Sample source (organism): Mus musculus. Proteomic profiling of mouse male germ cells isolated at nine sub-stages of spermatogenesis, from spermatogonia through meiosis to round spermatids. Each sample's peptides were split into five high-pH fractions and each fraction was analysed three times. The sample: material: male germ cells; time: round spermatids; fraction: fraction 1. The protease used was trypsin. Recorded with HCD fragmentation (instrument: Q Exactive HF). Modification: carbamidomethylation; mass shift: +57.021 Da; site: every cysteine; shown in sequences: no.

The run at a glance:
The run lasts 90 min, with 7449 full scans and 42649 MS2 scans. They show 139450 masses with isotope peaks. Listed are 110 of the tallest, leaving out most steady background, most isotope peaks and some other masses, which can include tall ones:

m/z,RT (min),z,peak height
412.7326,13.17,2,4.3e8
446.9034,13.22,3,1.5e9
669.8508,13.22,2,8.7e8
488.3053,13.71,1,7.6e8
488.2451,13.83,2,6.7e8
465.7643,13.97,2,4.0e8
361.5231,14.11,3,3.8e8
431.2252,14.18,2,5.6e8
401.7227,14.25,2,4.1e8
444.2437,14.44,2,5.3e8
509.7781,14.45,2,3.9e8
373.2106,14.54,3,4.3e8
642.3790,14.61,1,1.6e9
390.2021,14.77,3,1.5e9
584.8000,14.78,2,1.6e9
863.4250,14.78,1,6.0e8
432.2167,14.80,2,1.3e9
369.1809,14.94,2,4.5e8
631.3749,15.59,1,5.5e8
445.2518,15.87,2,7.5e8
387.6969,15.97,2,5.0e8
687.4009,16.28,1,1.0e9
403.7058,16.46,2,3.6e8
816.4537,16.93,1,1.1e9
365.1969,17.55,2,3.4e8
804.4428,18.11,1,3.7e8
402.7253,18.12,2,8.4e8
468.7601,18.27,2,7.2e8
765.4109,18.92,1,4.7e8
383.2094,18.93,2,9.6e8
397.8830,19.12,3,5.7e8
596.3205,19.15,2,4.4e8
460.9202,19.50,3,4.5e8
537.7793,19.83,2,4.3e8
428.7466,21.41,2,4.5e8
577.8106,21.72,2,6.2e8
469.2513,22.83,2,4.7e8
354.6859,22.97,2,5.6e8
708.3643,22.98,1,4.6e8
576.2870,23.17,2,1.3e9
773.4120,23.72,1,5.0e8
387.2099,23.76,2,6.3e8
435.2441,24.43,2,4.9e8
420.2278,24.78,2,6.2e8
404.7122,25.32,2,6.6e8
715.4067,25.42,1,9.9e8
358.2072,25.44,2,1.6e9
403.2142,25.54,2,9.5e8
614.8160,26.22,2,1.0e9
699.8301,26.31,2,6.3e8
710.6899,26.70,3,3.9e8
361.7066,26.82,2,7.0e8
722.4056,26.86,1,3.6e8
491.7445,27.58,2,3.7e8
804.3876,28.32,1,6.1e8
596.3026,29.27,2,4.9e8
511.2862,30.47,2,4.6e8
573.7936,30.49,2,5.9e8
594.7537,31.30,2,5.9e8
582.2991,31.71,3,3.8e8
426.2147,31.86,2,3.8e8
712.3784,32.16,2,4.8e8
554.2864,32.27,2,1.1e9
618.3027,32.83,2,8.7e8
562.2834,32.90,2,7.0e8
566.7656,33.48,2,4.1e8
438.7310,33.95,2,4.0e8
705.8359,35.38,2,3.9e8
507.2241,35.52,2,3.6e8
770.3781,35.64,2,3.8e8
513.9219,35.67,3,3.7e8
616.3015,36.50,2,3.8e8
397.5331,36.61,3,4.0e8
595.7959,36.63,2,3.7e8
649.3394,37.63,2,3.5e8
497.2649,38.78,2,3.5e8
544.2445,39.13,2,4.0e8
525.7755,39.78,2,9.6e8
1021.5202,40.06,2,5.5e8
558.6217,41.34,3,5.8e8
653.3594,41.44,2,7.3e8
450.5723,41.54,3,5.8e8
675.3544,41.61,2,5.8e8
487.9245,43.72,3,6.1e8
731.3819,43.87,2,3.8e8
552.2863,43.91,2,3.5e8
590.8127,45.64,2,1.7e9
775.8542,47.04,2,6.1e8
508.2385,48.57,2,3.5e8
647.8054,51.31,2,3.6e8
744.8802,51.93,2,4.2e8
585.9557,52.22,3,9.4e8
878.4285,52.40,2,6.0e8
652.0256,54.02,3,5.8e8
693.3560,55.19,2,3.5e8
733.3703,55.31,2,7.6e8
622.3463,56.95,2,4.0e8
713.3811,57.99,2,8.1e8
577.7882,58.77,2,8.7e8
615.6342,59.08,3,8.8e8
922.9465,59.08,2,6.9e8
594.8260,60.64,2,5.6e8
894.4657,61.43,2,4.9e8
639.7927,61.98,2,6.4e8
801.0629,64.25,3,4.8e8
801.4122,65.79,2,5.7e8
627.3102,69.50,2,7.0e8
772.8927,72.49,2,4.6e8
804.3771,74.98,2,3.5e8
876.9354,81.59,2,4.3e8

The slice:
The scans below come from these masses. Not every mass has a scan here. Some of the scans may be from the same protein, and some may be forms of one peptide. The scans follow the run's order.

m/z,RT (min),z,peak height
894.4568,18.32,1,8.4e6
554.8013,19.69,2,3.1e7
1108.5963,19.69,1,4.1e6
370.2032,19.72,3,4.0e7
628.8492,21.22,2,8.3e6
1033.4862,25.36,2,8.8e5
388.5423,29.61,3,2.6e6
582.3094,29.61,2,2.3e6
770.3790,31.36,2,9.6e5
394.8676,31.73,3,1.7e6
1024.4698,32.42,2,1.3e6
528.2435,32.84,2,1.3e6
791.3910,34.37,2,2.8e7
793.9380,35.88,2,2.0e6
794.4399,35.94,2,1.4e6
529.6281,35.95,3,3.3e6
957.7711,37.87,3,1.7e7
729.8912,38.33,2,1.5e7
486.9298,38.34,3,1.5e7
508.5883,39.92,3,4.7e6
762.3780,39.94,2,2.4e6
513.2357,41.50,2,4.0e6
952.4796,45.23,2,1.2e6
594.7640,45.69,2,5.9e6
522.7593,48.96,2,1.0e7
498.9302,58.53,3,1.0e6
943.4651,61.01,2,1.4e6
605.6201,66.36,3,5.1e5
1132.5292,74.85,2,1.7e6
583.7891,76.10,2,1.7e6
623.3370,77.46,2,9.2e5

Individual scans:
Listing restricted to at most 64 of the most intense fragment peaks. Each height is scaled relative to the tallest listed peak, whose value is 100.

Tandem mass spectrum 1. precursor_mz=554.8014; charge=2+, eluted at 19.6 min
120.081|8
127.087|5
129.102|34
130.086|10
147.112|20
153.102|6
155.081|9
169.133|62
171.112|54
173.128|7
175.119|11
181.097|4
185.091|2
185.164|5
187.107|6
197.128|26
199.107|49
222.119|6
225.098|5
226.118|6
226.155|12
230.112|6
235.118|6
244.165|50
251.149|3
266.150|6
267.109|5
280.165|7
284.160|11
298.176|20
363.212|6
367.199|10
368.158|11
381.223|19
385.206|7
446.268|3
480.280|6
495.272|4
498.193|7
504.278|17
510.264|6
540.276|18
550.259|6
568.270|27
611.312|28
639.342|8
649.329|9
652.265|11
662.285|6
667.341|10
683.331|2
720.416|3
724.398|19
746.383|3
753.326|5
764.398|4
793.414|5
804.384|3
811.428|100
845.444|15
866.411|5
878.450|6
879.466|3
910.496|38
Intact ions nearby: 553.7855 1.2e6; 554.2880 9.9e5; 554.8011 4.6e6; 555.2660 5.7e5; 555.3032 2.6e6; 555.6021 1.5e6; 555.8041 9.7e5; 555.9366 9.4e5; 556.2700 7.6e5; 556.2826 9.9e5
Marked peaks: 147.11 [y1], 244.17 [y2], 381.22 [y3], 510.26 [y4], 611.31 [y5], 724.40 [y6], 811.43 [y7], 910.50 [y8], 504.28 [y9++], 199.11 [b2], 298.18 [b3], 385.21 [b4], 129.10 [y1-H2O], 130.09 [y1-NH3], 226.16 [y2-H2O], 363.21 [y3-H2O], 793.41 [y7-H2O], 495.27 [y9-H2O++], 181.10 [b2-H2O], 280.17 [b3-H2O], 367.20 [b4-H2O], 480.28 [b5-H2O], 171.11 [a2], 169.13 [internal PV-CO], 187.11 [internal VS], 197.13 [internal PV], 235.12 [internal HP], 266.15 [internal PVS-H2O], 267.11 [internal EH], 284.16 [internal PVS], 368.16 [internal TEH]
Possible peptides:
1. TPVSITEHPK (near certain)
Likely also present: HSASDPGPAPVVNSSSR, 3+, precursor 555.60. Ions: 175.12 [y1], 225.10 [b2], 498.19 [b5], 550.26 [y5], 649.33 [y6], 652.27 [b7], 845.44 [y8]

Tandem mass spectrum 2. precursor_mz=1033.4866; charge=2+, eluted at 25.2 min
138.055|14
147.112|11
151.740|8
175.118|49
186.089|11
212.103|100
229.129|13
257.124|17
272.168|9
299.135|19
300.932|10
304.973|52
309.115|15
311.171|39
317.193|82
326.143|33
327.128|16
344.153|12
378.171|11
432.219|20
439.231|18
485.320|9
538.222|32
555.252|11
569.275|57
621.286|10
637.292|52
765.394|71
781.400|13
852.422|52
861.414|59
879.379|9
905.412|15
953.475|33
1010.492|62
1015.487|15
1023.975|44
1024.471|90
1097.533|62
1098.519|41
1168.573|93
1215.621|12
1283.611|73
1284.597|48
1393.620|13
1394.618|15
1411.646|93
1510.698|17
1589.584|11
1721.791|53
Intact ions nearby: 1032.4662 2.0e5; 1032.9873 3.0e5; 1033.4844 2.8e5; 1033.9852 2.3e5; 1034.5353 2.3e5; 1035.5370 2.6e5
Marked peaks: 175.12 [y1], 317.19 [y3], 432.22 [y4], 569.28 [y5], 765.39 [y7], 852.42 [y8], 953.48 [y9], 1010.49 [y10], 1097.53 [y11], 1168.57 [y12], 1283.61 [y13], 1411.65 [y14], 1510.70 [y15], 1721.79 [y17], 861.41 [y17++], 186.09 [b2], 257.12 [b3], 344.15 [b4], 555.25 [b6], 1393.62 [y14-H2O], 1394.62 [y14-NH3], 326.14 [b4-H2O], 327.13 [b4-NH3], 538.22 [b6-NH3], 637.29 [b7-NH3], 879.38 [b9-H2O], 229.13 [a3], 1023.98 [prec-H2O++], 1024.47 [prec-NH3++], 212.10 [internal PN], 299.14 [internal SPN], 311.17 [internal PNV], 439.23 [internal PNVQ]
Possible peptides:
1. QGASPNVQDASGTSPVHDAAR at M+1 (near certain)

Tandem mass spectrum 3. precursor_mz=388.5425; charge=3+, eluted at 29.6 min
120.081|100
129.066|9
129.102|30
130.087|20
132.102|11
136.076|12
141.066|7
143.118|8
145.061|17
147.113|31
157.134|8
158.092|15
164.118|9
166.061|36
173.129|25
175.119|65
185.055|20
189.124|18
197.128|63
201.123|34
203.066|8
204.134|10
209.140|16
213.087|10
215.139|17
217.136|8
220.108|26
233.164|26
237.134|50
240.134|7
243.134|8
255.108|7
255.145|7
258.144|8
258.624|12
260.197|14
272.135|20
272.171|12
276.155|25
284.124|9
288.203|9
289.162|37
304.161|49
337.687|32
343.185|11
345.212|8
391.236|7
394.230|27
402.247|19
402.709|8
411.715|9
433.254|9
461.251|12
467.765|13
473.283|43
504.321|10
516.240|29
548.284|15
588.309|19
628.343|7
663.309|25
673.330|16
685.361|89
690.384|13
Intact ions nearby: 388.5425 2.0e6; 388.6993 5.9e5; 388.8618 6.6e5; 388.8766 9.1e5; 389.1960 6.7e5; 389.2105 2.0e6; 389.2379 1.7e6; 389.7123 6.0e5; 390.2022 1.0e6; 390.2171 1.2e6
Marked peaks: 175.12 [y1], 289.16 [y2], 402.25 [y3], 473.28 [y4], 588.31 [y5], 685.36 [y6], 343.19 [y6++], 411.72 [y7++], 461.25 [y8++], 243.13 [b2], 240.13 [b4++], 158.09 [y1-NH3], 272.14 [y2-NH3], 402.71 [y7-H2O++], 673.33 [b6-H2O], 215.14 [a2], 284.12 [internal PDA]
Possible peptides:
1. ELVHPDALNR (near certain)

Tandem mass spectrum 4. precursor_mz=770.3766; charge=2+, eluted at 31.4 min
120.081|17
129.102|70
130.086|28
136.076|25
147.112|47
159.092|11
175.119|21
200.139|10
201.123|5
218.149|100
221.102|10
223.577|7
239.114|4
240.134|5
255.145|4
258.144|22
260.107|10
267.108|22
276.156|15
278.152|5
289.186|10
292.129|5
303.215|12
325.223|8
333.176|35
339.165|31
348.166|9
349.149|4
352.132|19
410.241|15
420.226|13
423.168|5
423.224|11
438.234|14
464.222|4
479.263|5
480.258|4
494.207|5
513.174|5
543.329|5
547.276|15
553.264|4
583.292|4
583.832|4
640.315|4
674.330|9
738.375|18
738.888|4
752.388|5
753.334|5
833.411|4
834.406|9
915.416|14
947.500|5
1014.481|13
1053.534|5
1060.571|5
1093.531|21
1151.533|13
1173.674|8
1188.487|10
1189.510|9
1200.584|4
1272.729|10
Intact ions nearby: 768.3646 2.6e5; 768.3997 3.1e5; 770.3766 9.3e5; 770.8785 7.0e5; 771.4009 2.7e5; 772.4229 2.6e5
Marked peaks: 147.11 [y1], 276.16 [y2], 423.22 [y3], 915.42 [y7], 1014.48 [y8], 1151.53 [y9], 129.10 [y1-H2O], 130.09 [y1-NH3], 258.14 [y2-H2O], 325.22 [b3-CH4SO], 1053.53 [b9-CH4SO], 120.08 [immonium F], 136.08 [immonium Y]
Possible peptides:
1. KLM[+15.9949]HVAYEEFEK (near certain)

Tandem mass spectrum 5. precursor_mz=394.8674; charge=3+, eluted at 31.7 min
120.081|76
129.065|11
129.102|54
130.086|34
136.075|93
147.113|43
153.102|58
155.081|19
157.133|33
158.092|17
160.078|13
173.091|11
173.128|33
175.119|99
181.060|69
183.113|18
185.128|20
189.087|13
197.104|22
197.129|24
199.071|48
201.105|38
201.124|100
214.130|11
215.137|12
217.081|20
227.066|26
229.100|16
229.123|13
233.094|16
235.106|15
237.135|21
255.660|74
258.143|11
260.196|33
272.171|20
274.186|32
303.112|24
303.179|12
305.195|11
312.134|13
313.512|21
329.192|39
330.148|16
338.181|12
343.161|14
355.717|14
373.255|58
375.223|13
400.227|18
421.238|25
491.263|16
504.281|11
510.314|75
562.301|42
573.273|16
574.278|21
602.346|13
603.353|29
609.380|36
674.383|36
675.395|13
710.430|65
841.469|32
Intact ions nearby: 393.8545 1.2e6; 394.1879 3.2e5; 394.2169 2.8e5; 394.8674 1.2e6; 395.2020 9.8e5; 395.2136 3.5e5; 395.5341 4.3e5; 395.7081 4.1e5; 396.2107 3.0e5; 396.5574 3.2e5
Marked peaks: 175.12 [y1], 274.19 [y2], 373.26 [y3], 510.31 [y4], 255.66 [y4++], 609.38 [y5], 305.20 [y5++], 710.43 [y6], 355.72 [y6++], 841.47 [y7], 421.24 [y7++], 313.51 [y8+++], 158.09 [y1-NH3], 227.07 [b2-H2O], 217.08 [a2], 330.15 [internal PMT], 338.18 [internal TVH]
Possible peptides:
1. EDPMTVHVVR (near certain)

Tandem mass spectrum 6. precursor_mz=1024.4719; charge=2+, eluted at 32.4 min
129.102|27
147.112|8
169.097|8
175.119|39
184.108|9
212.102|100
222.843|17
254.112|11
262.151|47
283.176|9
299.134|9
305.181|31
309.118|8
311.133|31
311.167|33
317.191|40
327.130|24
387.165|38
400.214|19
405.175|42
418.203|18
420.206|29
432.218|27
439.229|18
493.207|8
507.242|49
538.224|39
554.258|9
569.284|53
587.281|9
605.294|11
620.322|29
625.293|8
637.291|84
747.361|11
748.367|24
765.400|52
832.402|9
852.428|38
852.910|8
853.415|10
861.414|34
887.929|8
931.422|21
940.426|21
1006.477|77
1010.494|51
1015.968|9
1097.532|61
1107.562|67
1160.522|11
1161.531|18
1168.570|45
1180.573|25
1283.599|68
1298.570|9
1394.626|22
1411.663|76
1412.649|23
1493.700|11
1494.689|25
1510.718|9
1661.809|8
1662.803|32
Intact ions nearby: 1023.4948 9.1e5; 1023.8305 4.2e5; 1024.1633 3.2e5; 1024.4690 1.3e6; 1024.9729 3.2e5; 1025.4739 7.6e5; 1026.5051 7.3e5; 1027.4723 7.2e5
Marked peaks: 175.12 [y1], 317.19 [y3], 432.22 [y4], 569.28 [y5], 765.40 [y7], 852.43 [y8], 1010.49 [y10], 1097.53 [y11], 1168.57 [y12], 1283.60 [y13], 1411.66 [y14], 1510.72 [y15], 861.41 [y17++], 327.13 [b4], 538.22 [b6], 637.29 [b7], 748.37 [y7-NH3], 1394.63 [y14-NH3], 1493.70 [y15-NH3], 747.36 [y15-NH3++], 852.91 [y17-NH3++], 309.12 [b4-H2O], 212.10 [a3], 299.13 [a4], 1015.97 [prec-NH3++], 439.23 [internal PNVQ], 554.26 [internal PNVQD], 625.29 [internal PNVQDA], 853.42 [y17-NH3++ 13C]
Possible peptides:
1. [-17.0265]-QGASPNVQDASGTSPVHDAAR (near certain)

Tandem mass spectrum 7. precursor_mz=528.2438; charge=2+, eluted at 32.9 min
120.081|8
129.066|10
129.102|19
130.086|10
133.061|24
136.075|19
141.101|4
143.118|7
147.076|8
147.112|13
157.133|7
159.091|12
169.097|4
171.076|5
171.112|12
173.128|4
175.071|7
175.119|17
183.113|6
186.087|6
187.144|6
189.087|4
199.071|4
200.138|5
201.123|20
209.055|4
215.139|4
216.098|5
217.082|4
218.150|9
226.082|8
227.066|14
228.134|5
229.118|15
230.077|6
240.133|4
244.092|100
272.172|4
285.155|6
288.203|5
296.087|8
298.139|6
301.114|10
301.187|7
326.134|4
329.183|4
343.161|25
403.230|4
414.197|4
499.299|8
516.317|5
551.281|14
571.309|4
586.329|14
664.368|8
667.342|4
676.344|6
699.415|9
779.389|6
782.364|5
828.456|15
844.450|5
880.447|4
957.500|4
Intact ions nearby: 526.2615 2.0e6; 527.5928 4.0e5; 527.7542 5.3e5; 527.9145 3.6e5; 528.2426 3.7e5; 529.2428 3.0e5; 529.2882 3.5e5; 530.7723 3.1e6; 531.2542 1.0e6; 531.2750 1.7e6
Marked peaks: 175.12 [y1], 403.23 [y3], 516.32 [y4], 676.34 [y5], 217.08 [b2], 199.07 [b2-H2O], 189.09 [a2], 136.08 [immonium Y]
Possible peptides:
1. ESYCLVER (very likely)

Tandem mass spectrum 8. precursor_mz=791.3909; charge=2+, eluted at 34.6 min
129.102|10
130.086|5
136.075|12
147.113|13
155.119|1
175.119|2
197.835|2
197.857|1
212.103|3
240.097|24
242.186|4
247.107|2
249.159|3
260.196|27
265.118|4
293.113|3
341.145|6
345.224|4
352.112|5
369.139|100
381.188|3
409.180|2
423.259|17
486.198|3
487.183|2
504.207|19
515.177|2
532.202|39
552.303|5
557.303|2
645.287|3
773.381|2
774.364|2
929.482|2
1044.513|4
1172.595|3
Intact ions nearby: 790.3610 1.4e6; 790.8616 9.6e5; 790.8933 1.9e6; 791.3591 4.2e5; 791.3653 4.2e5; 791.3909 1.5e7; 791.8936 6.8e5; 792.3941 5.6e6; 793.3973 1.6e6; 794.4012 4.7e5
Marked peaks: 175.12 [y1], 345.22 [y3], 557.30 [y5], 929.48 [y8], 1044.51 [y9], 1172.60 [y10], 409.18 [b4], 381.19 [a4]
Possible peptides:
1. VDGHKDIQMPDGIR at M+1 (very likely)

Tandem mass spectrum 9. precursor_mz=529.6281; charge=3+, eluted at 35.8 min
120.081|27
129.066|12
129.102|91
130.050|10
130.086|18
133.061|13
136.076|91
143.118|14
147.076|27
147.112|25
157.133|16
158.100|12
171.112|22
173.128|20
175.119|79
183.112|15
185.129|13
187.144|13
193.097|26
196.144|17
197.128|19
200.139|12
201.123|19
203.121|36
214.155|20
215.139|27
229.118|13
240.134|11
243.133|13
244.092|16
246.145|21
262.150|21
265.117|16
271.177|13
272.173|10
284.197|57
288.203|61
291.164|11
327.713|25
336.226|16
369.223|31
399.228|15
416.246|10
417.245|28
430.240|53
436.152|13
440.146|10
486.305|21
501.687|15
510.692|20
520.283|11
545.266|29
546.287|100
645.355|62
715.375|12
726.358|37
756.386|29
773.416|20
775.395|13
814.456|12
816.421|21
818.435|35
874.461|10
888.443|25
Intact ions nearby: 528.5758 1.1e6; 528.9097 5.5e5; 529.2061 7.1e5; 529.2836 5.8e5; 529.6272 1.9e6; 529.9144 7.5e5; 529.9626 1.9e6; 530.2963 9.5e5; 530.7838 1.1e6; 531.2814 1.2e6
Marked peaks: 175.12 [y1], 288.20 [y2], 417.25 [y3], 546.29 [y4], 645.36 [y5], 773.42 [y6], 888.44 [y7], 271.18 [y2-NH3], 756.39 [y6-NH3]
Possible peptides:
1. KIKETVDQVEELR (near certain)

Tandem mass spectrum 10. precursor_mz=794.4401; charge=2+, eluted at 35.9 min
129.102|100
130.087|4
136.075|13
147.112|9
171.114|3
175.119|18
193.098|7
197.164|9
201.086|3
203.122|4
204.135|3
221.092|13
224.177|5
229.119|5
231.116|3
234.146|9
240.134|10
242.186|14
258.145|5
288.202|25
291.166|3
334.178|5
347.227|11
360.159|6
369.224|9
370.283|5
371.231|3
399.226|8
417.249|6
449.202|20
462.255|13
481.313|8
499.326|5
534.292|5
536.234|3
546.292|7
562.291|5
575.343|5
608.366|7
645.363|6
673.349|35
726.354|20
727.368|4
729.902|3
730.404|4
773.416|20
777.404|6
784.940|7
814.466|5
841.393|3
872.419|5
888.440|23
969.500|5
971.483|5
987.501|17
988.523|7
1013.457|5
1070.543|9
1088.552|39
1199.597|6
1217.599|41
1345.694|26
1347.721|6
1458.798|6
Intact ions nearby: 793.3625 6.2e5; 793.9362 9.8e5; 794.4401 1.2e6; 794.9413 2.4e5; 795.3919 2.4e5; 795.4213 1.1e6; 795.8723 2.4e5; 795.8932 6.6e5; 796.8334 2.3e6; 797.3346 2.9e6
Marked peaks: 175.12 [y1], 288.20 [y2], 417.25 [y3], 546.29 [y4], 645.36 [y5], 773.42 [y6], 888.44 [y7], 987.50 [y8], 1088.55 [y9], 1217.60 [y10], 1345.69 [y11], 673.35 [y11++], 1458.80 [y12], 729.90 [y12++], 242.19 [b2], 370.28 [b3], 499.33 [b4], 814.47 [b7], 969.50 [y8-H2O], 1070.54 [y9-H2O], 1199.60 [y10-H2O], 224.18 [b2-H2O], 481.31 [b4-H2O], 399.23 [b7-NH3++], 784.94 [prec-H2O++], 229.12 [internal VE], 240.13 [internal KE-H2O], 258.15 [internal KE], 371.23 [internal IKE], 730.40 [y12++ 13C]
Possible peptides:
1. KIKETVDQVEELR at M+1 (near certain)

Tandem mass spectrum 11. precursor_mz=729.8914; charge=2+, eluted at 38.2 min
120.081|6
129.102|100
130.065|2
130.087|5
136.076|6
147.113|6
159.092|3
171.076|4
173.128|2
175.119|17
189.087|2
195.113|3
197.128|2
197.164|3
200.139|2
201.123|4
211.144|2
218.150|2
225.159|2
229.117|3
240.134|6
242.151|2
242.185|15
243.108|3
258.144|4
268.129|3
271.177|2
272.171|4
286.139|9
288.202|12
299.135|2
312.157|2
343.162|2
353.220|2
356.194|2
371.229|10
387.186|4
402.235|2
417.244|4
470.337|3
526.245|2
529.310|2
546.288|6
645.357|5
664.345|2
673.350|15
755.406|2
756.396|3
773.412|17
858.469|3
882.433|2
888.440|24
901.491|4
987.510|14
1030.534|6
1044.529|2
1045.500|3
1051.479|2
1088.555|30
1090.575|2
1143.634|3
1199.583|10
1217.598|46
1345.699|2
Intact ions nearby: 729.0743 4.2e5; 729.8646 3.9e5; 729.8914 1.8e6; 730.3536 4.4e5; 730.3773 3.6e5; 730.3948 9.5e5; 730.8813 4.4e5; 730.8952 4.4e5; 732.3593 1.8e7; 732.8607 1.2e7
Relative to scan 9, this peptide measures about 128.09 Da lighter. Shared peaks include scan 9's y1, y2, y3, y4, y5, y6 and y7.
Marked peaks: 175.12 [y1], 288.20 [y2], 417.24 [y3], 546.29 [y4], 645.36 [y5], 773.41 [y6], 888.44 [y7], 987.51 [y8], 1088.56 [y9], 1217.60 [y10], 1345.70 [y11], 673.35 [y11++], 242.19 [b2], 371.23 [b3], 271.18 [y2-NH3], 755.41 [y6-H2O], 756.40 [y6-NH3], 1199.58 [y10-H2O], 664.35 [y11-H2O++], 225.16 [b2-NH3], 353.22 [b3-H2O], 173.13 [internal TV-CO], 201.12 [internal TV], 229.12 [internal VE], 240.13 [internal KE-H2O], 258.14 [internal KE], 343.16 [internal VDQ]
Possible peptides:
1. IKETVDQVEELR (near certain)

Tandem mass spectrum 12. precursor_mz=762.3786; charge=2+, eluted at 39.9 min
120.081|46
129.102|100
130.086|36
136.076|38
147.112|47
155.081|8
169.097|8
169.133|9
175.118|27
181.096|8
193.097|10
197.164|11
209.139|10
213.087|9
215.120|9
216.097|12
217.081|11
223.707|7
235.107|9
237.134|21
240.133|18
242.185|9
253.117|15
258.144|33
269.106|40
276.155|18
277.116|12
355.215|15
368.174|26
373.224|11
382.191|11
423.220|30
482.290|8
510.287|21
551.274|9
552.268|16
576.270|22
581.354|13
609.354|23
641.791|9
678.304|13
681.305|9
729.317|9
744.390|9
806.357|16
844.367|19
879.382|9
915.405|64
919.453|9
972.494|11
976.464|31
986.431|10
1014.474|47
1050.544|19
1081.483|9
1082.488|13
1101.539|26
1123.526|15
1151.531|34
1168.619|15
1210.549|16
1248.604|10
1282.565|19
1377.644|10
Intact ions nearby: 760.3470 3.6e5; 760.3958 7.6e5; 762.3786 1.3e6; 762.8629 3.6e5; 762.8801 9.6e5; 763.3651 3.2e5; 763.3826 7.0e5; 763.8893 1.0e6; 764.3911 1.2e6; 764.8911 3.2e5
Compared with scan 4, the neutral mass is about 16.00 Da lighter. Shared peaks include that scan's y1, y2, y3, y7, y8 and y9.
Marked peaks: 147.11 [y1], 276.16 [y2], 423.22 [y3], 552.27 [y4], 681.31 [y5], 844.37 [y6], 915.41 [y7], 1014.47 [y8], 1151.53 [y9], 576.27 [y9++], 1282.57 [y10], 641.79 [y10++], 242.19 [b2], 373.22 [b3], 510.29 [b4], 609.35 [b5], 972.49 [b8], 1101.54 [b9], 551.27 [b9++], 1248.60 [b10], 1377.64 [b11], 129.10 [y1-H2O], 130.09 [y1-NH3], 258.14 [y2-H2O], 355.22 [b3-H2O], 482.29 [a4], 581.35 [a5], 209.14 [internal HV-CO], 235.11 [internal AY], 237.13 [internal HV], 269.11 [internal MH], 277.12 [internal EF], 368.17 [internal MHV], 382.19 [internal LMH], 120.08 [immonium F], 136.08 [immonium Y]
Possible peptides:
1. KLMHVAYEEFEK (near certain)

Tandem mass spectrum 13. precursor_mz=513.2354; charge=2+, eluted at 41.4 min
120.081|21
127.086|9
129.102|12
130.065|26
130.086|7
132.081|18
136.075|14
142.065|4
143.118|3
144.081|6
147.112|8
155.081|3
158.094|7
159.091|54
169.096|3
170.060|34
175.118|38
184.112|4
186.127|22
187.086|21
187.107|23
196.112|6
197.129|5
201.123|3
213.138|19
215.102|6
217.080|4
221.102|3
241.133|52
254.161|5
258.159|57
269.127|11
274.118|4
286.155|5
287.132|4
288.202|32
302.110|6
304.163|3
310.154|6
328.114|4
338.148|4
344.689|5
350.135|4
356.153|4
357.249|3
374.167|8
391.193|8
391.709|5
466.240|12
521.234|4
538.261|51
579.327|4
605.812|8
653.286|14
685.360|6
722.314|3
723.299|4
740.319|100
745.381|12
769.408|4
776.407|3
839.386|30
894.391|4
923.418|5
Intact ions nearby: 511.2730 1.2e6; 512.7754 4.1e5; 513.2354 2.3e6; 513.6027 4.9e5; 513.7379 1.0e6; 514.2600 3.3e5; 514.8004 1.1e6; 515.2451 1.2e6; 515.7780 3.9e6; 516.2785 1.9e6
Marked peaks: 175.12 [y1], 304.16 [y2], 391.19 [y3], 538.26 [y4], 653.29 [y5], 740.32 [y6], 839.39 [y7], 286.16 [b2], 722.31 [b6], 158.09 [y1-NH3], 287.13 [y2-NH3], 374.17 [y3-NH3], 521.23 [y4-NH3], 723.30 [y6-NH3], 258.16 [a2], 169.10 [internal VS-H2O], 187.11 [internal VS], 217.08 [internal SE], 350.14 [internal SDF], 120.08 [immonium F], 159.09 [immonium W]
Possible peptides:
1. WVSDFSER (near certain)

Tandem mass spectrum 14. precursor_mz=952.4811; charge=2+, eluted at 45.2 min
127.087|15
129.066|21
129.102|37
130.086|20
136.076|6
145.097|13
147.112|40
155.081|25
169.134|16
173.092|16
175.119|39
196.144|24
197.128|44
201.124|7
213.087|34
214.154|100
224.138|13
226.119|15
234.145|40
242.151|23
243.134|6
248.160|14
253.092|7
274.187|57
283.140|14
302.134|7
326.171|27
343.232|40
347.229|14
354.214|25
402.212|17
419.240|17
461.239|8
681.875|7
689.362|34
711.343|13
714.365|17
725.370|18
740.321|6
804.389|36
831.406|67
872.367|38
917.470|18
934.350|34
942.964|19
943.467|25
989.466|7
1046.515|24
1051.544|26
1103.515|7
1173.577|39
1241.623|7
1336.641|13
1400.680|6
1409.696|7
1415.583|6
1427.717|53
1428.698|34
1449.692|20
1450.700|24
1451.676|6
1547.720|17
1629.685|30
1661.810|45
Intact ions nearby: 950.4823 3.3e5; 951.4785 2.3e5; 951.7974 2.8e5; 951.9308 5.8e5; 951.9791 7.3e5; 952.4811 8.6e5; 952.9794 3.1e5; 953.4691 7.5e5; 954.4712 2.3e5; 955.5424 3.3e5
Marked peaks: 147.11 [y1], 234.15 [y2], 347.23 [y3], 1173.58 [y10], 1336.64 [y11], 725.37 [y12++], 1661.81 [y14], 831.41 [y14++], 242.15 [b2], 129.10 [y1-H2O], 130.09 [y1-NH3], 1547.72 [y13-NH3], 224.14 [b2-H2O], 214.15 [a2], 942.96 [prec-H2O++], 943.47 [prec-NH3++], 326.17 [internal IPD], 136.08 [immonium Y]
Possible peptides:
1. QIPDLYPDRNESQISK at M+1 (near certain)

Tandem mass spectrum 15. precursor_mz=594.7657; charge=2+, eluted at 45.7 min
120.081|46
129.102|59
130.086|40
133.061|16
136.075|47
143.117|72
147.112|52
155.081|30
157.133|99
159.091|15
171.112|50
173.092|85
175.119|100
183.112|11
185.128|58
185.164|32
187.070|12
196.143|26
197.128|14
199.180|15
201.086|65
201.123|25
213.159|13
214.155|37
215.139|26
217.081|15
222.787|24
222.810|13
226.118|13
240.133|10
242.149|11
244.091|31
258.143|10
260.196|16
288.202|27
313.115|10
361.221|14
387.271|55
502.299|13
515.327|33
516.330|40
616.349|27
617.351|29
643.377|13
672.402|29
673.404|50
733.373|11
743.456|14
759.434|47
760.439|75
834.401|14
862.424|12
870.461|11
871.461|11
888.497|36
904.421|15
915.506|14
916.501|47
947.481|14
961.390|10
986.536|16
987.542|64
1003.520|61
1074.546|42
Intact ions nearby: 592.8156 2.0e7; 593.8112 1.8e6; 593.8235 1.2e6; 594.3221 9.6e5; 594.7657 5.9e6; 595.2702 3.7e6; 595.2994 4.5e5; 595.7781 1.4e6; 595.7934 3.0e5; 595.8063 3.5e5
Marked peaks: no assignments
Possible peptides: no confident match

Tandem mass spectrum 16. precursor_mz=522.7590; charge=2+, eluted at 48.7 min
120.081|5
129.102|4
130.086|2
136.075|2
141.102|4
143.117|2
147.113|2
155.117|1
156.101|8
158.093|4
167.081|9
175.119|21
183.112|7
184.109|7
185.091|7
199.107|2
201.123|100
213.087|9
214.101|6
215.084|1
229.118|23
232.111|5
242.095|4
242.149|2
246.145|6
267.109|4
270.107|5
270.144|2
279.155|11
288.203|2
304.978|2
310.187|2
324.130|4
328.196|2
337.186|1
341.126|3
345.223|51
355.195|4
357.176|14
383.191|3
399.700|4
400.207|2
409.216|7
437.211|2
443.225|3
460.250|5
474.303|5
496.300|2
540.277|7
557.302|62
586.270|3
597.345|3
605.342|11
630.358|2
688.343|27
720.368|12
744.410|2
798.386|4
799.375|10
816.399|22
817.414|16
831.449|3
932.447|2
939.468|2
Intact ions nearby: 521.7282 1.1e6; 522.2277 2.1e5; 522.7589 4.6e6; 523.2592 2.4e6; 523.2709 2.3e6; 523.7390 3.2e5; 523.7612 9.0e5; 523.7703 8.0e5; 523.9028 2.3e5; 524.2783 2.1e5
Marked peaks: 175.12 [y1], 288.20 [y2], 345.22 [y3], 460.25 [y4], 557.30 [y5], 279.16 [y5++], 688.34 [y6], 816.40 [y7], 229.12 [b2], 357.18 [b3], 158.09 [y1-NH3], 328.20 [y3-NH3], 443.23 [y4-NH3], 540.28 [y5-NH3], 798.39 [y7-H2O], 799.38 [y7-NH3], 399.70 [y7-H2O++], 201.12 [a2], 185.09 [internal PD-CO], 213.09 [internal PD], 242.15 [internal IQ], 270.11 [internal PDG], 383.19 [internal PDGI]
Possible peptides:
1. DIQMPDGIR (near certain)

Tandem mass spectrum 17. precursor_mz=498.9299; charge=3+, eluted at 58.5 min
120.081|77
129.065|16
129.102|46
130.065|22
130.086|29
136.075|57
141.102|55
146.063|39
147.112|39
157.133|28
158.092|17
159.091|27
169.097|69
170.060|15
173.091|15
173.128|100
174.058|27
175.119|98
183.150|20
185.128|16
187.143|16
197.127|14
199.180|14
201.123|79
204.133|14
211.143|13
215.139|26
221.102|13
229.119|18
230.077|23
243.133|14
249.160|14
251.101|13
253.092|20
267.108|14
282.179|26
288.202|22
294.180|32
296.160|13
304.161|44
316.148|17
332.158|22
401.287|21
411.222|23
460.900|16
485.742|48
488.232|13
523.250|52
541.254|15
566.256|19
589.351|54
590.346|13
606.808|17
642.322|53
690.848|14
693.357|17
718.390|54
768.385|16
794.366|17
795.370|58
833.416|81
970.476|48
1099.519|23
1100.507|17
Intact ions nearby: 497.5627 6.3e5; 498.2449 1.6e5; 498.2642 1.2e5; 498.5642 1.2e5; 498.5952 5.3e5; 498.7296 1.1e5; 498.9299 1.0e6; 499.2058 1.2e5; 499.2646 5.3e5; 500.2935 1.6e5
Marked peaks: 175.12 [y1], 288.20 [y2], 401.29 [y3], 589.35 [y5], 718.39 [y6], 833.42 [y7], 970.48 [y8], 485.74 [y8++], 1099.52 [y9], 606.81 [y10++], 642.32 [y11++], 690.85 [y12++], 460.90 [y12+++], 211.14 [b2], 282.18 [b3], 158.09 [y1-NH3], 541.25 [y9-H2O++], 183.15 [a2], 411.22 [internal PALE]
Possible peptides:
1. LPALEHDEGMLLR at M+1 (near certain)

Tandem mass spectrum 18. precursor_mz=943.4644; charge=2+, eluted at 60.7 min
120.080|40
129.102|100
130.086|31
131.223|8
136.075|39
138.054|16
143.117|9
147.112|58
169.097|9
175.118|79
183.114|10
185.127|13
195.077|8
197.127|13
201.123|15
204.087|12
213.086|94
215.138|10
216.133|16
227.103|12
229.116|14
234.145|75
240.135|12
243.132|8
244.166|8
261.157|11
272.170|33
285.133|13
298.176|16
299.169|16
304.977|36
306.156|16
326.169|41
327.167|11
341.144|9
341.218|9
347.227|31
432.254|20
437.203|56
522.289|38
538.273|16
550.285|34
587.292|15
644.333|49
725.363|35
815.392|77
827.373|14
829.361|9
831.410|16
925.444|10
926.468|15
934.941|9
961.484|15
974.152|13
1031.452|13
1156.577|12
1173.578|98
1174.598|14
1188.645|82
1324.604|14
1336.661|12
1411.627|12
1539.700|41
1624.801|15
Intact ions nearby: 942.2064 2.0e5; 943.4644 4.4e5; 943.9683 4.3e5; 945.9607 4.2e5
Marked peaks: 147.11 [y1], 234.15 [y2], 347.23 [y3], 1173.58 [y10], 587.29 [y10++], 1336.66 [y11], 725.36 [y12++], 831.41 [y14++], 437.20 [b4], 550.29 [b5], 925.44 [b8], 1324.60 [b11], 1411.63 [b12], 1539.70 [b13], 129.10 [y1-H2O], 130.09 [y1-NH3], 216.13 [y2-H2O], 1156.58 [y10-NH3], 197.13 [a2], 522.29 [a5], 934.94 [prec-NH3++], 326.17 [internal IPD], 136.08 [immonium Y]
Possible peptides:
1. [-17.0265]-QIPDLYPDRNESQISK (near certain)

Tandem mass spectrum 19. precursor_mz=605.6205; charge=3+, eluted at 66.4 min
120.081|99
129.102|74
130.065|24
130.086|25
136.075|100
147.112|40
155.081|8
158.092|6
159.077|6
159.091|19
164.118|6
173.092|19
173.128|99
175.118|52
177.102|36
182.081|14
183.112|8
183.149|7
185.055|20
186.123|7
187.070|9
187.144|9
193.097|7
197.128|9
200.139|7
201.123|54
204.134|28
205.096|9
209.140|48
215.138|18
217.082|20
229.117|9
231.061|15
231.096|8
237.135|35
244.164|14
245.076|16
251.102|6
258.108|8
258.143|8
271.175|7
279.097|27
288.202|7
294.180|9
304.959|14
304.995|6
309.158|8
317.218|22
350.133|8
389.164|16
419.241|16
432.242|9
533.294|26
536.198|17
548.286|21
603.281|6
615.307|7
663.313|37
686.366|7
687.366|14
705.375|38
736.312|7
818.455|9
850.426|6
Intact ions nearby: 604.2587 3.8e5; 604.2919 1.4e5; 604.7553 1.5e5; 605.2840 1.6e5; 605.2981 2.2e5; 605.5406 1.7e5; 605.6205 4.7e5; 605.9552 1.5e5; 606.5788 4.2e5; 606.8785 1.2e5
Marked peaks: 147.11 [y1], 204.13 [y2], 317.22 [y3], 432.24 [y4], 533.29 [y5], 705.38 [y7], 818.46 [y8], 201.12 [b2], 736.31 [b7], 129.10 [y1-H2O], 130.09 [y1-NH3], 186.12 [y2-H2O], 258.14 [y5-H2O++], 687.37 [y7-H2O], 183.11 [b2-H2O], 603.28 [b6-H2O], 173.13 [a2], 258.11 [internal DAA], 350.13 [internal YDA], 389.16 [internal TATD], 136.08 [immonium Y]
Possible peptides:
1. TVYDAADMELTATDIGK at M+1 (near certain)

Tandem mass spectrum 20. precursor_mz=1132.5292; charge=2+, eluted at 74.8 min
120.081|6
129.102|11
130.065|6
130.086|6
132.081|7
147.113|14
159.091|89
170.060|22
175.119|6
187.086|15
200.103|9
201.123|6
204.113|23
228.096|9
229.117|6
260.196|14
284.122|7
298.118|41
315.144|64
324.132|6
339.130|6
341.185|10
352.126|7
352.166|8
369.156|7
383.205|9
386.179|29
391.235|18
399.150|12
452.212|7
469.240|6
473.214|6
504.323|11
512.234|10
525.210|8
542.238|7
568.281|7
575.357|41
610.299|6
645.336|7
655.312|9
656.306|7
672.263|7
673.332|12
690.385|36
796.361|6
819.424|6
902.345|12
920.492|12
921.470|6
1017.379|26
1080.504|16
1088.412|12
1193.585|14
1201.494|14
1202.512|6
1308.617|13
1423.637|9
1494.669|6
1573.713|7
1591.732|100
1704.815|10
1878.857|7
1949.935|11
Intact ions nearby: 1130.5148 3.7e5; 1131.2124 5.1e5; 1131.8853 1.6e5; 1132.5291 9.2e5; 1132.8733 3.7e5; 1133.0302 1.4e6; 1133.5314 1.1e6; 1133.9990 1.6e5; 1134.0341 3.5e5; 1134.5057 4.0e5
Marked peaks: 147.11 [y1], 260.20 [y2], 391.24 [y3], 504.32 [y4], 575.36 [y5], 690.39 [y6], 819.42 [y7], 1080.50 [y9], 1193.59 [y10], 1308.62 [y11], 1423.64 [y12], 1494.67 [y13], 1591.73 [y14], 796.36 [y14++], 1704.82 [y15], 1878.86 [y17], 1949.94 [y18], 315.14 [b2], 386.18 [b3], 473.21 [b4], 673.33 [b6], 129.10 [y1-H2O], 130.09 [y1-NH3], 1573.71 [y14-H2O], 298.12 [b2-NH3], 369.16 [b3-NH3], 542.24 [b5-H2O], 655.31 [b6-H2O], 656.31 [b6-NH3], 645.34 [a6], 200.10 [internal QA], 201.12 [internal SL], 229.12 [internal DL], 284.12 [internal PAD], 399.15 [internal PADD], 512.23 [internal PADDL], 672.26 [internal PADDLC], 159.09 [immonium W]
Possible peptides:
1. WQASSLPADDLCTEN[+0.9840]AIMLK (near certain)

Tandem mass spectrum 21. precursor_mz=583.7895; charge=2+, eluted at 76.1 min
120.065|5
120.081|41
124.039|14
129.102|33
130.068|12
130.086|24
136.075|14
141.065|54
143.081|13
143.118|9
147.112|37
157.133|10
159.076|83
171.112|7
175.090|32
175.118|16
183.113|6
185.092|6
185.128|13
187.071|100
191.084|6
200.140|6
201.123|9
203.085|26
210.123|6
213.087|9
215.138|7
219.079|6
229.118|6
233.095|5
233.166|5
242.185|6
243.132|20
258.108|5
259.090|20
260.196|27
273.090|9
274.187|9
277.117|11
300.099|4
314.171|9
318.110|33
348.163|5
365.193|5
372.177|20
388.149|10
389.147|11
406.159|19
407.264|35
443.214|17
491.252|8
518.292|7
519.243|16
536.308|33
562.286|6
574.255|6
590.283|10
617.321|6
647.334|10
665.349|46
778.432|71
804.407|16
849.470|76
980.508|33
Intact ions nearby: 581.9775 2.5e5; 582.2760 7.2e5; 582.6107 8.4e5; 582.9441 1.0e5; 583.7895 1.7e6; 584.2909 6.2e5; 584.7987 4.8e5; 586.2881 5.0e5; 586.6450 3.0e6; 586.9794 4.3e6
Marked peaks: 147.11 [y1], 260.20 [y2], 407.26 [y3], 536.31 [y4], 665.35 [y5], 778.43 [y6], 849.47 [y7], 980.51 [y8], 187.07 [b2], 318.11 [b3], 389.15 [b4], 129.10 [y1-H2O], 130.09 [y1-NH3], 242.19 [y2-H2O], 518.29 [y4-H2O], 647.33 [y5-H2O], 300.10 [b3-H2O], 159.08 [a2], 157.13 [internal AL-CO], 175.09 [internal MA-CO], 185.13 [internal AL], 203.09 [internal MA], 215.14 [internal LE-CO], 243.13 [internal LE], 259.09 [internal EE], 277.12 [internal EF], 314.17 [internal ALE], 372.18 [internal LEE], 388.15 [internal EEF-H2O], 406.16 [internal EEF], 443.21 [internal ALEE], 519.24 [internal LEEF], 120.08 [immonium F]
Possible peptides:
1. GEMALEEFLK (near certain)

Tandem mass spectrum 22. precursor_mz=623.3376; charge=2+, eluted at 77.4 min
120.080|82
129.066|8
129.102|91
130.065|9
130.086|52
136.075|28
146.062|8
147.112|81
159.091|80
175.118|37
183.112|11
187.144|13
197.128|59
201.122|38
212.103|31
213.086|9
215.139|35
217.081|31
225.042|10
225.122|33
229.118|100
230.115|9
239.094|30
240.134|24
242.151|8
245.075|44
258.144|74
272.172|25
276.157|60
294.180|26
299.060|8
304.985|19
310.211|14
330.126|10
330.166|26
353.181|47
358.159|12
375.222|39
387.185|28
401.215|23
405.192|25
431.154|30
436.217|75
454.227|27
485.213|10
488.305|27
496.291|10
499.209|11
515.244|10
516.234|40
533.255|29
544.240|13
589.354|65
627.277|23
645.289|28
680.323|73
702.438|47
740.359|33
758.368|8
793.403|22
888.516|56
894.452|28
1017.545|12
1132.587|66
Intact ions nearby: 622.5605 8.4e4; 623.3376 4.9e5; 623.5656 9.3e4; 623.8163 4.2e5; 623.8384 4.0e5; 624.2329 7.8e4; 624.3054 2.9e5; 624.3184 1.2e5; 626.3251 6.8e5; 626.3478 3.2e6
Marked peaks: 147.11 [y1], 276.16 [y2], 375.22 [y3], 488.31 [y4], 589.35 [y5], 702.44 [y6], 888.52 [y7], 1132.59 [y9], 229.12 [b2], 358.16 [b3], 544.24 [b4], 758.37 [b6], 129.10 [y1-H2O], 130.09 [y1-NH3], 258.14 [y2-H2O], 740.36 [b6-H2O], 201.12 [a2], 330.17 [a3], 187.14 [internal LT-CO], 197.13 [internal LT-H2O], 215.14 [internal LT], 217.08 [internal N[+0.9840]E-CO], 245.08 [internal N[+0.9840]E], 401.22 [internal WLT], 431.15 [internal N[+0.9840]EW], 159.09 [immonium W]
Possible peptides:
1. IN[+0.9840]EWLTLVEK (near certain)

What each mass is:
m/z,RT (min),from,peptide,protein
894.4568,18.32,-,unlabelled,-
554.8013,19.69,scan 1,TPVSITEHPK,Dync1h1
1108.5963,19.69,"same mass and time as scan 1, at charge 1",TPVSITEHPK,Dync1h1
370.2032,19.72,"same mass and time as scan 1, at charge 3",TPVSITEHPK,Dync1h1
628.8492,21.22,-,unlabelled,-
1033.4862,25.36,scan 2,QGASPNVQDASGTSPVHDAAR at M+1,Cdkn2d
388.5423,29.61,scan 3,ELVHPDALNR,Cdkn2d
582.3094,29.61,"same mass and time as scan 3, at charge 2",ELVHPDALNR,Cdkn2d
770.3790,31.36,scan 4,KLM[+15.9949]HVAYEEFEK,Dync1h1
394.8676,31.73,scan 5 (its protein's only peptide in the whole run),EDPMTVHVVR,Zdhhc19 (rests on one peptide)
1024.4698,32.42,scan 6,[-17.0265]-QGASPNVQDASGTSPVHDAAR,Cdkn2d
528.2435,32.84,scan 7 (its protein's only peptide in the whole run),ESYCLVER,Spata45 (rests on one peptide)
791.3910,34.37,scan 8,VDGHKDIQMPDGIR at M+1,Dync1h1
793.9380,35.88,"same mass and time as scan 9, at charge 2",KIKETVDQVEELR,Dync1h1
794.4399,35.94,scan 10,KIKETVDQVEELR at M+1,Dync1h1
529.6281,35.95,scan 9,KIKETVDQVEELR,Dync1h1
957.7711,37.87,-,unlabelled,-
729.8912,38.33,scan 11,IKETVDQVEELR,Dync1h1
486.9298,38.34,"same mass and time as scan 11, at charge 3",IKETVDQVEELR,Dync1h1
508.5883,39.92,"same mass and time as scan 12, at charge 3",KLMHVAYEEFEK,Dync1h1
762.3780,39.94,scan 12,KLMHVAYEEFEK,Dync1h1
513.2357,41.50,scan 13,WVSDFSER,Dync1h1
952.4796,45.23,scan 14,QIPDLYPDRNESQISK at M+1,Sgo2a
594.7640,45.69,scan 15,unlabelled,-
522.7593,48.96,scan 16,DIQMPDGIR,Dync1h1
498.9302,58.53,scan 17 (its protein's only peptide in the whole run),LPALEHDEGMLLR at M+1,Dock3 (rests on one peptide)
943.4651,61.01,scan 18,[-17.0265]-QIPDLYPDRNESQISK,Sgo2a
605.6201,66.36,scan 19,TVYDAADMELTATDIGK at M+1,Sgo2a
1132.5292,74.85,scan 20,WQASSLPADDLCTEN[+0.9840]AIMLK,Dync1h1
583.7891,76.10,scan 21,GEMALEEFLK,Dync1h1
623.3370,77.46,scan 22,IN[+0.9840]EWLTLVEK,Dync1h1

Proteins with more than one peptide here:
- Scans 1, 4, 8, 9, 10, 11, 12, 13, 16, 20, 21 and 22: 10 peptides of Cytoplasmic dynein 1 heavy chain 1 (Dync1h1, Q9JHU4). These scans cover residues 398-409, 1453-1462, 1686-1705, 3205-3217, 3560-3579, 4286-4299 and 4476-4483 of its 4644 residues.
- Scans 2, 3 and 6: 2 peptides of Cyclin-dependent kinase 4 inhibitor D (Cdkn2d, Q60773). These scans cover residues 31-40 and 63-83 of its 166 residues.
- Scans 14, 18 and 19: 2 peptides of Shugoshin 2A (Sgo2a, Q7TSY8). These scans cover residues 350-366 and 673-688 of its 1164 residues.